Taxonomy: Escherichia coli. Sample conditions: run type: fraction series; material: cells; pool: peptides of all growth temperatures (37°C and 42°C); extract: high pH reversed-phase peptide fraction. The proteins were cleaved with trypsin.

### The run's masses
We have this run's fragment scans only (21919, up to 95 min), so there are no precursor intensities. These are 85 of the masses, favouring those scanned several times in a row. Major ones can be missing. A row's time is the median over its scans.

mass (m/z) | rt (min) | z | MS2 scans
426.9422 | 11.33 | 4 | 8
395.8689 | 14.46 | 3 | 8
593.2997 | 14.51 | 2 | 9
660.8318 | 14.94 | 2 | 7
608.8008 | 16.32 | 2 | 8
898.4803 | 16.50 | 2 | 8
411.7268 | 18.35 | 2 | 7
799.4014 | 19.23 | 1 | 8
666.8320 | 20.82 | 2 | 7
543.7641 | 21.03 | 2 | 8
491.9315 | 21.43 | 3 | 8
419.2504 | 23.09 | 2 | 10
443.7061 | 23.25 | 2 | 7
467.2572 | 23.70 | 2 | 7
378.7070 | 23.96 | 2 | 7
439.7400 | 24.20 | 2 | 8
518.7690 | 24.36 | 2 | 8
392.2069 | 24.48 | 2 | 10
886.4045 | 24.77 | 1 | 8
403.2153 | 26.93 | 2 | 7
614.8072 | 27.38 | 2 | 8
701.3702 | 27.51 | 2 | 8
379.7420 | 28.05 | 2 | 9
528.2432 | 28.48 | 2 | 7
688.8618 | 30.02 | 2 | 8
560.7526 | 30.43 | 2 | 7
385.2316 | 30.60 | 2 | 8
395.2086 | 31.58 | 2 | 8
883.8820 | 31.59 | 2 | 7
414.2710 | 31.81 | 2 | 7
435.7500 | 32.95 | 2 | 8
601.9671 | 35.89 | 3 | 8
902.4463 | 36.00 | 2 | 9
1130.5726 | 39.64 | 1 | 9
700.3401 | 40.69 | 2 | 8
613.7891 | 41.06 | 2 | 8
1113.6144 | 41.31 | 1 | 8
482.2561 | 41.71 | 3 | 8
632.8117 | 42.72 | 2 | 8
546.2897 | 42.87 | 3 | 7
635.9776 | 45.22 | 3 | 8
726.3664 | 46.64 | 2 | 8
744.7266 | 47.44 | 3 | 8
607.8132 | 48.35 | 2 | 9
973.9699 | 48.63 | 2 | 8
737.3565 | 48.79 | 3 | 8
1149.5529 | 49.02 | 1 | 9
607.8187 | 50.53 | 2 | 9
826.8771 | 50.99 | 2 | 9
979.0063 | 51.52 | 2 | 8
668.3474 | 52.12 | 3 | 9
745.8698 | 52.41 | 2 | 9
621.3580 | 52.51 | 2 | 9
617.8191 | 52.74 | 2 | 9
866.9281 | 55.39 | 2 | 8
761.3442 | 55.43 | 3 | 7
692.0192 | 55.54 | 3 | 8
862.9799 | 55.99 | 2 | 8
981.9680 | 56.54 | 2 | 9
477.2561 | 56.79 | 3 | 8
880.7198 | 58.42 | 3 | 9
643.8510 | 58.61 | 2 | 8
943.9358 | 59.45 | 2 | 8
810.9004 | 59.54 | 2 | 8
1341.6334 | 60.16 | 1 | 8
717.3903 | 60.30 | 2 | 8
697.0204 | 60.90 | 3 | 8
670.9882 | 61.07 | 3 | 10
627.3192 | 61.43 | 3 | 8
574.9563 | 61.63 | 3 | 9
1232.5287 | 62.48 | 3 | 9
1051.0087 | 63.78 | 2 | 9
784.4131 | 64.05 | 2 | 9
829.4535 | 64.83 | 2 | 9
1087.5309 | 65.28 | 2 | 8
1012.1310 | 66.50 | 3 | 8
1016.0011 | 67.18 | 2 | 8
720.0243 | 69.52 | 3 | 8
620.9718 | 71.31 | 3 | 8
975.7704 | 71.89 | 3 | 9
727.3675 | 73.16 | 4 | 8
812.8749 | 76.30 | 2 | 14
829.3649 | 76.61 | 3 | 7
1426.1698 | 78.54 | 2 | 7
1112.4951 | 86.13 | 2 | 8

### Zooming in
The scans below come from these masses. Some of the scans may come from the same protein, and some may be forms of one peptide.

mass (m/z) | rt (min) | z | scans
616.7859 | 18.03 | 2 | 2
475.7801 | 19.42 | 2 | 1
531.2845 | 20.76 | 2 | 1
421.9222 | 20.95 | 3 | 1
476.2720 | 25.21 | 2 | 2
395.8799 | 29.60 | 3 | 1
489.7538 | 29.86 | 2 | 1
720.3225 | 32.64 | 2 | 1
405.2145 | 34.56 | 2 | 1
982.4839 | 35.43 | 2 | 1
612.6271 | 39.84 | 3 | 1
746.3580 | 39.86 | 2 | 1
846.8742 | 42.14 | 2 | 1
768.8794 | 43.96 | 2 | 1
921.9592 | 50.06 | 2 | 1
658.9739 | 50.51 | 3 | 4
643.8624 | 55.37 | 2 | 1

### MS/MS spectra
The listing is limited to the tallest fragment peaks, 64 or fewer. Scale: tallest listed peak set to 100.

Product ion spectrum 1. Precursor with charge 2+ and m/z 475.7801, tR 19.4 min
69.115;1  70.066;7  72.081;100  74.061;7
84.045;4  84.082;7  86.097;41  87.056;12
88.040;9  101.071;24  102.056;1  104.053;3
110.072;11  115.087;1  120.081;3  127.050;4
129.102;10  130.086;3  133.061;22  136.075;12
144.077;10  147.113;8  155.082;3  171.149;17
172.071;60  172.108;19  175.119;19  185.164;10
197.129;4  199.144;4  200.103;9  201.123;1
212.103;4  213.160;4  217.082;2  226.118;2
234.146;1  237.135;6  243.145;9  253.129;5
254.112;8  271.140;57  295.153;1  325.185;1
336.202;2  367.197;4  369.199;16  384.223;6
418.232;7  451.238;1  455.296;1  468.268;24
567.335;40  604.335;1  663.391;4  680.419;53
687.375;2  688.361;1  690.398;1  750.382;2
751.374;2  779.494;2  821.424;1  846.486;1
Top hit: NGVIVVGHR (confidence 0.99)
Protein: Glutamate/aspartate import solute-binding protein (gltI, P37902)
Peak labels: 175.119 [y1 +R], 369.199 [y3 +GH], 468.268 [y4 +V], 567.335 [y5 +V], 680.419 [y6 +I], 779.494 [y7 +V], 172.071 [b2 +NG], 271.140 [b3 +V], 384.223 [b4 +I], 295.153 [y2-NH3], 451.238 [y4-NH3], 663.391 [y6-NH3], 253.129 [b3-H2O], 254.112 [b3-NH3], 367.197 [b4-NH3], 87.056 [a1], 144.077 [a2], 243.145 [a3], 171.149 [internal VV-CO], 185.164 [internal VI-CO], 199.144 [internal VV], 213.160 [internal VI], 72.081 [immonium V], 86.097 [immonium L/I], 110.072 [immonium H]

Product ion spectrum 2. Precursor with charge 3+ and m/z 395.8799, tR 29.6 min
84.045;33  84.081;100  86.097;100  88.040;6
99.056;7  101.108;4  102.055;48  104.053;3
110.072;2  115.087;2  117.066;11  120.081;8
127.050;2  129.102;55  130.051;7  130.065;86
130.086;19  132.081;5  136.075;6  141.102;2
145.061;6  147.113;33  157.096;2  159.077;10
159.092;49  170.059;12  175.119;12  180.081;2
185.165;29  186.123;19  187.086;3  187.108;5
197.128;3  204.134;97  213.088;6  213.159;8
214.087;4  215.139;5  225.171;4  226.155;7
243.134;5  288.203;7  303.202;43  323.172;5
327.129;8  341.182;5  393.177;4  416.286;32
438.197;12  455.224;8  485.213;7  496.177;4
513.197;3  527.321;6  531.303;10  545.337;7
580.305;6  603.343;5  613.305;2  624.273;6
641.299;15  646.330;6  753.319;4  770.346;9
Top hit: KPDNWEIVGK (confidence 0.99)
Protein: Glutamate/aspartate import solute-binding protein (gltI, P37902)
Peak labels: 147.113 [y1 +K], 204.134 [y2 +G], 303.202 [y3 +V], 416.286 [y4 +I], 226.155 [b2 +KP], 341.182 [b3 +D], 455.224 [b4 +N], 641.299 [b5 +W], 770.346 [b6 +E], 129.102 [y1-H2O], 130.086 [y1-NH3], 186.123 [y2-H2O], 187.108 [y2-NH3], 527.321 [y5-H2O], 323.172 [b3-H2O], 438.197 [b4-NH3], 624.273 [b5-NH3], 753.319 [b6-NH3], 101.108 [a1], 613.305 [a5], 157.096 [internal VG], 185.165 [internal IV-CO], 213.088 [internal PD], 213.159 [internal IV], 215.139 [internal EI-CO], 243.134 [internal EI], 327.129 [internal PDN], 84.045 [immonium E-H2O], 84.081 [immonium K-NH3], 86.097 [immonium L/I], 88.040 [immonium D], 102.055 [immonium E], 159.092 [immonium W]

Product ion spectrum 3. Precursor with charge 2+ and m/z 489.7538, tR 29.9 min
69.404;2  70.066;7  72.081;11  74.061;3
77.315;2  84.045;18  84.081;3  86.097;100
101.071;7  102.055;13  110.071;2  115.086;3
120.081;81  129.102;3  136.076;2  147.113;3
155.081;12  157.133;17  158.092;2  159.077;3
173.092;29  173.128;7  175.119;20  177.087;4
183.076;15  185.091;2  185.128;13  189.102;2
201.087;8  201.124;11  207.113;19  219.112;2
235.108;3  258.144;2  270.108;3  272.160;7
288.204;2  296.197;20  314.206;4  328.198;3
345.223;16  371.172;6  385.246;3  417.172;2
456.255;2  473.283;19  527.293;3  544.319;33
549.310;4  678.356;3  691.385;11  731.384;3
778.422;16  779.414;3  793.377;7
Top hit: EASFAQGLR (confidence 0.99)
Protein: HTH-type transcriptional regulator UidR (uidR, P0ACT8)
Peak labels: 175.119 [y1 +R], 288.204 [y2 +L], 345.223 [y3 +G], 473.283 [y4 +Q], 544.319 [y5 +A], 691.385 [y6 +F], 778.422 [y7 +S], 201.087 [b2 +EA], 158.092 [y1-NH3], 328.198 [y3-NH3], 456.255 [y4-NH3], 527.293 [y5-NH3], 183.076 [b2-H2O], 270.108 [b3-H2O], 417.172 [b4-H2O], 102.055 [a1], 173.092 [a2], 159.077 [internal AS], 207.113 [internal SF-CO], 219.112 [internal FA], 235.108 [internal SF], 84.045 [immonium E-H2O], 86.097 [immonium L/I], 101.071 [immonium Q], 120.081 [immonium F]

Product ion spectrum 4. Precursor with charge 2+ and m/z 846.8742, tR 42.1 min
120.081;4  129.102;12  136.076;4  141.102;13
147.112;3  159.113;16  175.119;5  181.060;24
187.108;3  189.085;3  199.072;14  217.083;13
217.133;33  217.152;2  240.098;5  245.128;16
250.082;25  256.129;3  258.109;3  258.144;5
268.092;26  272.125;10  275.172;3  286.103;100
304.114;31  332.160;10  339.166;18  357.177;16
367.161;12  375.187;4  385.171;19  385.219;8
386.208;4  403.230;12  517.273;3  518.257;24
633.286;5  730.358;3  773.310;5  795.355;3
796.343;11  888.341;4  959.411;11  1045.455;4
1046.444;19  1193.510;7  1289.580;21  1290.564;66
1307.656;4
Top hit: ESSVPFSYYDN[Deamidated]QQK (confidence 0.99)
Protein: Glutamate/aspartate import solute-binding protein (gltI, P37902)
Peak labels: 147.112 [y1 +K], 275.172 [y2 +Q], 403.230 [y3 +Q], 518.257 [y4 +N[Deamidated]], 633.286 [y5 +D], 796.343 [y6 +Y], 959.411 [y7 +Y], 1046.444 [y8 +S], 1193.510 [y9 +F], 1290.564 [y10 +P], 217.083 [b2 +ES], 304.114 [b3 +S], 129.102 [y1-H2O], 258.144 [y2-NH3], 385.219 [y3-H2O], 386.208 [y3-NH3], 199.072 [b2-H2O], 286.103 [b3-H2O], 385.171 [b4-H2O], 189.085 [a2], 159.113 [internal SV-CO], 187.108 [internal SV], 217.133 [internal PF-CO], 245.128 [internal PF], 332.160 [internal PFS], 773.310 [internal PFSYYD], 120.081 [immonium F], 136.076 [immonium Y]

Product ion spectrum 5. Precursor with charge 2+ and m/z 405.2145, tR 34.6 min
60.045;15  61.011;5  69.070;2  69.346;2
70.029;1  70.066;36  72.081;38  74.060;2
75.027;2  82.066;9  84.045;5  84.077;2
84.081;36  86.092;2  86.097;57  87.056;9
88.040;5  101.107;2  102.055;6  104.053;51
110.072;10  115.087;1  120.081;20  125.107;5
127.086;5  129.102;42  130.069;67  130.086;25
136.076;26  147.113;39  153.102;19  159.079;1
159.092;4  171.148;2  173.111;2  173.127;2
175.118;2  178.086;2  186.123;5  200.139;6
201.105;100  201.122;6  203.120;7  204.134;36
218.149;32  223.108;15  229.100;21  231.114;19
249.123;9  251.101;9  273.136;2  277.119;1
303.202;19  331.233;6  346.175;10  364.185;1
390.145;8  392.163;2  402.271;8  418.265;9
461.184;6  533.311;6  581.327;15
Top hit: EFMVVGK (confidence 0.99)
Protein: TDP-N-acetylfucosamine:lipid II N-acetylfucosaminyltransferase (wecF, Q8XAQ8)
Peak labels: 147.113 [y1 +K], 204.134 [y2 +G], 303.202 [y3 +V], 402.271 [y4 +V], 533.311 [y5 +M], 277.119 [b2 +EF], 129.102 [y1-H2O], 130.086 [y1-NH3], 186.123 [y2-H2O], 390.145 [b3-H2O], 102.055 [a1], 249.123 [a2], 72.081 [immonium V], 84.045 [immonium E-H2O], 84.081 [immonium K-NH3], 101.107 [immonium K], 104.053 [immonium M], 120.081 [immonium F]

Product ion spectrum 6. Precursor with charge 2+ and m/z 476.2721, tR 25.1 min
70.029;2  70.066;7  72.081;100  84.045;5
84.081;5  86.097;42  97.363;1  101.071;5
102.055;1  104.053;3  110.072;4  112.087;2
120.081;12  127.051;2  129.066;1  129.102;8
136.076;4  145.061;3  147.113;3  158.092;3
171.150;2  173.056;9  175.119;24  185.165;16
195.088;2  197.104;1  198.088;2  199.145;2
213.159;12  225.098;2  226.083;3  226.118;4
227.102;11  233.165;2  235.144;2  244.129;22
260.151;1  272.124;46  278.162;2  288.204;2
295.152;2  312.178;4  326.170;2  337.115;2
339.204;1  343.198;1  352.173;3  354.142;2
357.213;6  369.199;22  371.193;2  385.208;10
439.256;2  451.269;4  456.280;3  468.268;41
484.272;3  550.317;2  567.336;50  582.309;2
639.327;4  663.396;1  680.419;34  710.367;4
Relative to scan 1, this peptide measures about 0.98 Da heavier. Shared peaks include scan 1's y1, y3, y4, y5 and y6. Shifted by that mass: scan 1's b2 to 173.056, b3 to 272.124, b4 to 385.208.
Top hit: N[Deamidated]GVIVVGHR (confidence 0.98)
Protein: Glutamate/aspartate import solute-binding protein (gltI, P37902)
Peak labels: 175.119 [y1 +R], 312.178 [y2 +H], 369.199 [y3 +G], 468.268 [y4 +V], 567.336 [y5 +V], 680.419 [y6 +I], 173.056 [b2 +N[Deamidated]G], 272.124 [b3 +V], 385.208 [b4 +I], 484.272 [b5 +V], 158.092 [y1-NH3], 295.152 [y2-NH3], 352.173 [y3-NH3], 663.396 [y6-NH3], 145.061 [a2], 244.129 [a3], 357.213 [a4], 456.280 [a5], 171.150 [internal VV-CO], 185.165 [internal VI-CO], 195.088 [internal GH], 199.145 [internal VV], 213.159 [internal VI], 72.081 [immonium V], 86.097 [immonium L/I], 110.072 [immonium H], 112.087 [immonium R-NH3]

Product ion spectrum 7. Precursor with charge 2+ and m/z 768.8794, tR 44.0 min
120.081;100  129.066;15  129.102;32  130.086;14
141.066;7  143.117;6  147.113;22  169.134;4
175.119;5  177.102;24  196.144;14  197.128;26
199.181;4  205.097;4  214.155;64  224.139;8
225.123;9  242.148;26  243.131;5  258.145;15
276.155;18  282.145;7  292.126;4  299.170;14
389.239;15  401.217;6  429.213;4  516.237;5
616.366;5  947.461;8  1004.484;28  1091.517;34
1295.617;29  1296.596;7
Top hit: QLGFSGSDEQVLEK (confidence 0.99)
Protein: N-succinylarginine dihydrolase (astB, Q7ADE7)
Peak labels: 147.113 [y1 +K], 276.155 [y2 +E], 389.239 [y3 +L], 616.366 [y5 +QV], 947.461 [y8 +SDE], 1004.484 [y9 +G], 1091.517 [y10 +S], 1295.617 [y12 +GF], 242.148 [b2 +QL], 299.170 [b3 +G], 129.102 [y1-H2O], 130.086 [y1-NH3], 258.145 [y2-H2O], 224.139 [b2-H2O], 225.123 [b2-NH3], 282.145 [b3-NH3], 429.213 [b4-NH3], 516.237 [b5-NH3], 214.155 [a2], 177.102 [internal GF-CO], 205.097 [internal GF], 243.131 [internal LE], 292.126 [internal GFS], 120.081 [immonium F]

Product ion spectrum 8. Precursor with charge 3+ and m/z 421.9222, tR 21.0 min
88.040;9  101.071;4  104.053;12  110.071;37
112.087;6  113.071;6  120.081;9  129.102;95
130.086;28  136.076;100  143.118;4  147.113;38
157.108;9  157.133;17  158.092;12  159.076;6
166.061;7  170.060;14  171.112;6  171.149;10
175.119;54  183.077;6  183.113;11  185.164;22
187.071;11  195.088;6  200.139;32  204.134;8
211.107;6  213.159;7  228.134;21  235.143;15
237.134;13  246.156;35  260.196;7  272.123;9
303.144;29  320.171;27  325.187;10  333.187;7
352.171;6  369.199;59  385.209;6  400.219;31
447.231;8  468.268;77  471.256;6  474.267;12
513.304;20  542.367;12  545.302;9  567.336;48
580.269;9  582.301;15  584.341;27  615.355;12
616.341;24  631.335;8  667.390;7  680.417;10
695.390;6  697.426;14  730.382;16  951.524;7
Against scan 6, the neutral mass is about 312.22 Da heavier. Recurring here: that scan's y1, y3, y4, y5 and y6. Shifted by that mass: that scan's b3 to 584.341 (b6 here), b4 to 697.426 (b7 here).
Top hit: IAKN[Deamidated]GVIVVGHR (confidence 0.95)
Protein: Glutamate/aspartate import solute-binding protein (gltI, P37902)
Peak labels: 175.119 [y1 +R], 369.199 [y3 +GH], 468.268 [y4 +V], 567.336 [y5 +V], 680.417 [y6 +I], 584.341 [b6], 697.426 [b7 +I], 157.108 [y1-H2O], 158.092 [y1-NH3], 352.171 [y3-NH3], 157.133 [a2], 272.123 [internal N[Deamidated]GV], 385.209 [internal N[Deamidated]GVI], 400.219 [internal KN[Deamidated]GV], 110.071 [immonium H], 112.087 [immonium R-NH3]

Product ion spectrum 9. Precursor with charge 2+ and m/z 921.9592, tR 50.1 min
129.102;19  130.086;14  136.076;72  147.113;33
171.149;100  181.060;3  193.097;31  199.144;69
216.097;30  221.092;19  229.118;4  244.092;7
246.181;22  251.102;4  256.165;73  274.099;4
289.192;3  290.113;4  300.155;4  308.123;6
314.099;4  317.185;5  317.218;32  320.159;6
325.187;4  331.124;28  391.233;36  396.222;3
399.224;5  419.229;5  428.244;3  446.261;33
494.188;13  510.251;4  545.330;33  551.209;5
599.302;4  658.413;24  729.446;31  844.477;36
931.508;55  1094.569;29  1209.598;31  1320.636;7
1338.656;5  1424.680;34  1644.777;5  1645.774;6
Top hit: VVGYSQDYSN[Deamidated]AIVEAVK (confidence 0.99)
Protein: Glutamate/aspartate import solute-binding protein (gltI, P37902)
Peak labels: 147.113 [y1 +K], 246.181 [y2 +V], 317.218 [y3 +A], 446.261 [y4 +E], 545.330 [y5 +V], 658.413 [y6 +I], 729.446 [y7 +A], 844.477 [y8 +N[Deamidated]], 931.508 [y9 +S], 1094.569 [y10 +Y], 1209.598 [y11 +D], 1424.680 [y13 +SQ], 1644.777 [y15 +GY], 199.144 [b2 +VV], 256.165 [b3 +G], 419.229 [b4 +Y], 129.102 [y1-H2O], 130.086 [y1-NH3], 1320.636 [y12-NH3], 171.149 [a2], 391.233 [a4], 193.097 [internal GY-CO], 216.097 [internal SQ], 221.092 [internal GY], 229.118 [internal VE], 244.092 [internal QD], 251.102 [internal YS], 290.113 [internal GYS-H2O], 300.155 [internal N[Deamidated]AI], 308.123 [internal GYS], 320.159 [internal VGY], 331.124 [internal SQD], 399.224 [internal N[Deamidated]AIV], 494.188 [internal YSQD], 136.076 [immonium Y], 1645.774 [y15 M+1]

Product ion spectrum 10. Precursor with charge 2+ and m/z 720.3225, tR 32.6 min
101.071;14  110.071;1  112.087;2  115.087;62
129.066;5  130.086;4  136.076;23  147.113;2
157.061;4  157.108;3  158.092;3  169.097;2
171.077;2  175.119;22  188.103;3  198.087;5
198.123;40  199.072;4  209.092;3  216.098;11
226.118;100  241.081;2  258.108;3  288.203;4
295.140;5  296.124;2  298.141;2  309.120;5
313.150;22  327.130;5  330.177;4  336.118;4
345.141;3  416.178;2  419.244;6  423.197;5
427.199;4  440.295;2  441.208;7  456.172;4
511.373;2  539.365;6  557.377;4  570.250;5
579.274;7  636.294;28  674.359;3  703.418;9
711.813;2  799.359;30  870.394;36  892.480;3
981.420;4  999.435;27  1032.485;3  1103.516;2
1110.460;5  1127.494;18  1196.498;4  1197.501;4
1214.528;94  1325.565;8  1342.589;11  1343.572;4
Top hit: PQSQEAYGC[Carbamidomethyl]MLR (confidence 0.99)
Protein: Glutamate/aspartate import solute-binding protein (gltI, P37902)
Peak labels: 175.119 [y1 +R], 288.203 [y2 +L], 419.244 [y3 +M], 579.274 [y4 +C[Carbamidomethyl]], 636.294 [y5 +G], 799.359 [y6 +Y], 870.394 [y7 +A], 999.435 [y8 +E], 1127.494 [y9 +Q], 1214.528 [y10 +S], 1342.589 [y11 +Q], 226.118 [b2 +PQ], 313.150 [b3 +S], 441.208 [b4 +Q], 570.250 [b5 +E], 157.108 [y1-H2O], 158.092 [y1-NH3], 981.420 [y8-H2O], 1110.460 [y9-NH3], 1197.501 [y10-NH3], 1325.565 [y11-NH3], 209.092 [b2-NH3], 295.140 [b3-H2O], 296.124 [b3-NH3], 423.197 [b4-H2O], 198.123 [a2], 711.813 [precursor-NH3 2+], 188.103 [internal QS-CO], 198.087 [internal QS-H2O], 216.098 [internal QS], 258.108 [internal QE], 327.130 [internal SQE-H2O], 345.141 [internal SQE], 416.178 [internal SQEA], 101.071 [immonium Q], 112.087 [immonium R-NH3], 136.076 [immonium Y]

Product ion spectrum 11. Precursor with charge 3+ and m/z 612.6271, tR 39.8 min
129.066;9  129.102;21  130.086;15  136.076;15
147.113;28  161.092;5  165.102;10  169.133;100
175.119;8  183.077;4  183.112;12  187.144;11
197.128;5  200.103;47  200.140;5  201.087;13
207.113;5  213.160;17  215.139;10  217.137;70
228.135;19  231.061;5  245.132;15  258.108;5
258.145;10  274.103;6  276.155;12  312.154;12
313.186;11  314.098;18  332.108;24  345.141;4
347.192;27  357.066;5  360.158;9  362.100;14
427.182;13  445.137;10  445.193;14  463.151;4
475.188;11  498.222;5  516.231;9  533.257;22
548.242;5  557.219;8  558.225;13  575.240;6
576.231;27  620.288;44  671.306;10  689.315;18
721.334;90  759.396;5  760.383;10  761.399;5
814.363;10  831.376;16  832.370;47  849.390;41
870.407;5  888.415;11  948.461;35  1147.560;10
Top hit: LMDDTIAQVQTSGEAEK (confidence 0.99)
Protein: Glutamate/aspartate import solute-binding protein (gltI, P37902)
Peak labels: 147.113 [y1 +K], 276.155 [y2 +E], 347.192 [y3 +A], 533.257 [y5 +GE], 620.288 [y6 +S], 721.334 [y7 +T], 849.390 [y8 +Q], 948.461 [y9 +V], 1147.560 [y11 +AQ], 245.132 [b2 +LM], 360.158 [b3 +D], 475.188 [b4 +D], 576.231 [b5 +T], 689.315 [b6 +I], 888.415 [b8 +AQ], 129.102 [y1-H2O], 130.086 [y1-NH3], 258.145 [y2-H2O], 516.231 [y5-NH3], 831.376 [y8-H2O], 832.370 [y8-NH3], 558.225 [b5-H2O], 671.306 [b6-H2O], 870.407 [b8-H2O], 217.137 [a2], 548.242 [a5], 183.077 [internal EA-H2O], 187.144 [internal TI-CO], 197.128 [internal TI-H2O], 200.103 [internal AQ], 200.140 [internal QV-CO], 201.087 [internal EA], 215.139 [internal TI], 228.135 [internal QV], 231.061 [internal DD], 258.108 [internal GEA], 274.103 [internal SGE], 313.186 [internal IAQ], 314.098 [internal DDT-H2O], 332.108 [internal DDT], 345.141 [internal SGEA], 362.100 [internal MDD], 445.193 [internal DDTI], 463.151 [internal MDDT]

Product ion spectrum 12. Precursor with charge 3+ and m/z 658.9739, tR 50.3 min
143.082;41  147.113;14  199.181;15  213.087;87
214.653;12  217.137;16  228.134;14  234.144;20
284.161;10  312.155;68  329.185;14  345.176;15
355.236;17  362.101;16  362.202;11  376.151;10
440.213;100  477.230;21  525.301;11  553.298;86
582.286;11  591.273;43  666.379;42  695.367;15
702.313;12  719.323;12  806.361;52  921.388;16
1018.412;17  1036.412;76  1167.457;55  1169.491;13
Top hit: none found
Seems to contain ions of: AAPDVQLLMNDSQNDQSK, 3+, precursor 658.65. Ions: 143.082 [b2], 147.113 [y1], 234.144 [y2], 362.202 [y3], 477.230 [y4], 582.286 [b6], 591.273 [y5], 806.361 [y7], 921.388 [y8]

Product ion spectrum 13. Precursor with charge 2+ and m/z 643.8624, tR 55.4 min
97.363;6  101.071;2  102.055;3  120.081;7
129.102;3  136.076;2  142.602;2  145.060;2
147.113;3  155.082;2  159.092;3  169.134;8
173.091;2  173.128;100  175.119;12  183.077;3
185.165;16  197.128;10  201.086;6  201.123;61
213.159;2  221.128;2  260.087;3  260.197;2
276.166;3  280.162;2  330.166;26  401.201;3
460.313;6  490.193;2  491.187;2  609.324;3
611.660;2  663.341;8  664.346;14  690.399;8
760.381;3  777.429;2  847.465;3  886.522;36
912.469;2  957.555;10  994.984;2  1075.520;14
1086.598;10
Top hit: SLEAPVTESLLK (confidence 0.99)
Protein: N-succinylarginine dihydrolase (astB, Q7ADE7)
Peak labels: 147.113 [y1 +K], 260.197 [y2 +L], 460.313 [y4 +SL], 690.399 [y6 +TE], 886.522 [y8 +PV], 957.555 [y9 +A], 1086.598 [y10 +E], 201.123 [b2 +SL], 330.166 [b3 +E], 401.201 [b4 +A], 129.102 [y1-H2O], 173.128 [a2], 169.134 [internal PV-CO], 173.091 [internal EA-CO], 183.077 [internal EA-H2O], 197.128 [internal PV], 201.086 [internal EA], 102.055 [immonium E]

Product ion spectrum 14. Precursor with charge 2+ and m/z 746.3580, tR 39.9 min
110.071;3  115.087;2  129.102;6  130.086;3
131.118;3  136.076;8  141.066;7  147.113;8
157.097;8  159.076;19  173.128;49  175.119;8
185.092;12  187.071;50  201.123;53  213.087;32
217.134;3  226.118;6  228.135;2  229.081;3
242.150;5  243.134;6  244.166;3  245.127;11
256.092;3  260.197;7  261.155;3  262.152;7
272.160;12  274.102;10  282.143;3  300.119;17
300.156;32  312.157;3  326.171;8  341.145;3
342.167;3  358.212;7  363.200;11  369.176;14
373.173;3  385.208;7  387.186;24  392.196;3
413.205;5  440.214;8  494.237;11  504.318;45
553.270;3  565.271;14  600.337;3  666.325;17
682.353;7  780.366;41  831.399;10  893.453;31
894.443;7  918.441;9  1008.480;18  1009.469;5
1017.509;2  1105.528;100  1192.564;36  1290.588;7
Top hit: GEISPDINTAMTSR (confidence 0.99)
Protein: HTH-type transcriptional regulator UidR (uidR, P0ACT8)
Peak labels: 175.119 [y1 +R], 262.152 [y2 +S], 363.200 [y3 +T], 494.237 [y4 +M], 565.271 [y5 +A], 666.325 [y6 +T], 780.366 [y7 +N], 893.453 [y8 +I], 1008.480 [y9 +D], 1105.528 [y10 +P], 553.270 [y10 2+], 1192.564 [y11 +S], 187.071 [b2 +GE], 300.156 [b3 +I], 387.186 [b4 +S], 245.127 [y2-NH3], 282.143 [b3-H2O], 369.176 [b4-H2O], 159.076 [a2], 272.160 [a3], 157.097 [internal SP-CO], 173.128 [internal IS-CO], 185.092 [internal SP], 201.123 [internal IS], 213.087 [internal PD], 228.135 [internal IN], 243.134 [internal EI], 300.119 [internal SPD], 326.171 [internal PDI], 413.205 [internal ISPD], 440.214 [internal PDIN]

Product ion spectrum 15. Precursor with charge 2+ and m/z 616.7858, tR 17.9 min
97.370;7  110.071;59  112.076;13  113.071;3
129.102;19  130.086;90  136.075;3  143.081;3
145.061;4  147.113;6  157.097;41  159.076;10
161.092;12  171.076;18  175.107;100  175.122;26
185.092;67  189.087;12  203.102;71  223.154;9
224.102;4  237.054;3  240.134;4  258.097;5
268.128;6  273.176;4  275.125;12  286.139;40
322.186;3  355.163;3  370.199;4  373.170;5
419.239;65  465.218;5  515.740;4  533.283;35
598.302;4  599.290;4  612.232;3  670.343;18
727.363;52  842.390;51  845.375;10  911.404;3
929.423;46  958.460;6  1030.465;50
Top hit: unknown

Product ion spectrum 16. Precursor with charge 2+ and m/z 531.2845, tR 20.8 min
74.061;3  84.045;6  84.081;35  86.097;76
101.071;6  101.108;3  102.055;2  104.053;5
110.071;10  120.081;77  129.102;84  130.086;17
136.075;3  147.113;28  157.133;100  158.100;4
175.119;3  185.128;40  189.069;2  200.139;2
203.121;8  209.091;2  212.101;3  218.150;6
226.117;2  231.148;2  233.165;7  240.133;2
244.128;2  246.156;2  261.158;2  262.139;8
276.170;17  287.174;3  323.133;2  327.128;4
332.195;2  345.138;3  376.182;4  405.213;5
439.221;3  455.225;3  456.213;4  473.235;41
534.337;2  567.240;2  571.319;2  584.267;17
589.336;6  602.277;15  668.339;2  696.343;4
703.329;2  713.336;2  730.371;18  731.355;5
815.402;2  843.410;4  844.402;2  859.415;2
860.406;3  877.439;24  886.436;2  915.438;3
Top hit: ALFKEPNDK (confidence 0.99)
Protein: Glutamate/aspartate import solute-binding protein (gltI, P37902)
Peak labels: 147.113 [y1 +K], 262.139 [y2 +D], 376.182 [y3 +N], 473.235 [y4 +P], 602.277 [y5 +E], 730.371 [y6 +K], 877.439 [y7 +F], 439.221 [y7 2+], 185.128 [b2 +AL], 332.195 [b3 +F], 589.336 [b5 +KE], 129.102 [y1-H2O], 130.086 [y1-NH3], 244.128 [y2-H2O], 455.225 [y4-H2O], 456.213 [y4-NH3], 584.267 [y5-H2O], 860.406 [y7-NH3], 571.319 [b5-H2O], 157.133 [a2], 212.101 [internal PN], 233.165 [internal LF-CO], 261.158 [internal LF], 276.170 [internal FK], 327.128 [internal PND], 405.213 [internal FKE], 84.045 [immonium E-H2O], 84.081 [immonium K-NH3], 86.097 [immonium L/I], 101.108 [immonium K], 102.055 [immonium E], 120.081 [immonium F]

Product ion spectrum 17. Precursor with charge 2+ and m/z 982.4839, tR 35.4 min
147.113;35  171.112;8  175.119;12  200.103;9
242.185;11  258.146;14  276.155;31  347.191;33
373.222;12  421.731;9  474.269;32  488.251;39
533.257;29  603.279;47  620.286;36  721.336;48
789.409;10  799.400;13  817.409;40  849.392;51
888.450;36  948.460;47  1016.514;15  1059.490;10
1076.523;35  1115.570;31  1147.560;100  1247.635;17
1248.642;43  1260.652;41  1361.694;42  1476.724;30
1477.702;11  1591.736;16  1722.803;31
Relative to scan 11, the neutral mass is about 128.09 Da heavier. The peaks in common include scan 11's y2, y3, y5, y6, y7, y8, y9 and y11. Moved by the same mass: that scan's b2 to 373.222 (b3 here), b3 to 488.251 (b4 here), b4 to 603.279 (b5 here), b6 to 817.409 (b7 here), b8 to 1016.514 (b9 here).
Top hit: KLMDDTIAQVQTSGEAEK (confidence 0.99)
Protein: Glutamate/aspartate import solute-binding protein (gltI, P37902)
Peak labels: 147.113 [y1 +K], 276.155 [y2 +E], 347.191 [y3 +A], 533.257 [y5 +GE], 620.286 [y6 +S], 721.336 [y7 +T], 849.392 [y8 +Q], 948.460 [y9 +V], 1076.523 [y10 +Q], 1147.560 [y11 +A], 1260.652 [y12 +I], 1361.694 [y13 +T], 1476.724 [y14 +D], 1591.736 [y15 +D], 1722.803 [y16 +M], 242.185 [b2 +KL], 373.222 [b3 +M], 488.251 [b4 +D], 603.279 [b5 +D], 817.409 [b7 +TI], 888.450 [b8 +A], 1016.514 [b9 +Q], 1115.570 [b10 +V], 258.146 [y2-H2O], 1059.490 [y10-NH3], 799.400 [b7-H2O], 200.103 [internal AQ]

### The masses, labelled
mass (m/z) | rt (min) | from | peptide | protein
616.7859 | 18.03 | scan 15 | unassigned | -
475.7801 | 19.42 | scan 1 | NGVIVVGHR | gltI
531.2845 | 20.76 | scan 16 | ALFKEPNDK | gltI
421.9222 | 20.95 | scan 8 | IAKN[Deamidated]GVIVVGHR | gltI
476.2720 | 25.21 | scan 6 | N[Deamidated]GVIVVGHR | gltI
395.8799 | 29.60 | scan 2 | KPDNWEIVGK | gltI
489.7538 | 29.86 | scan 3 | EASFAQGLR | uidR
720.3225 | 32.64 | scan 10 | PQSQEAYGC[Carbamidomethyl]MLR | gltI
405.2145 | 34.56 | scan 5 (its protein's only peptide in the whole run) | EFMVVGK | wecF (rests on one peptide)
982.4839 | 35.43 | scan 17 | KLMDDTIAQVQTSGEAEK | gltI
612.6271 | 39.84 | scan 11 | LMDDTIAQVQTSGEAEK | gltI
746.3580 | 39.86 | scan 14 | GEISPDINTAMTSR | uidR
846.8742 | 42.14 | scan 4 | ESSVPFSYYDN[Deamidated]QQK | gltI
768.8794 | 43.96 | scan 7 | QLGFSGSDEQVLEK | astB
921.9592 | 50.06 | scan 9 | VVGYSQDYSN[Deamidated]AIVEAVK | gltI
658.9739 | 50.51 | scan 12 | unassigned | -
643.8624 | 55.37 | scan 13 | SLEAPVTESLLK | astB

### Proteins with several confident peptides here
- Scans 1, 2, 4, 6, 8, 9, 10, 11, 16 and 17: 9 peptides of Glutamate/aspartate import solute-binding protein (gltI, P37902). These scans cover residues 36-78, 218-239, 247-264 and 291-299 of its 302 residues.
- Scans 3 and 14: 2 peptides of HTH-type transcriptional regulator UidR (uidR, P0ACT8). These scans cover residues 144-157 and 178-186 of its 196 residues.
- Scans 7 and 13: 2 peptides of N-succinylarginine dihydrolase (astB, Q7ADE7). These scans cover residues 75-88 and 139-150 of its 447 residues.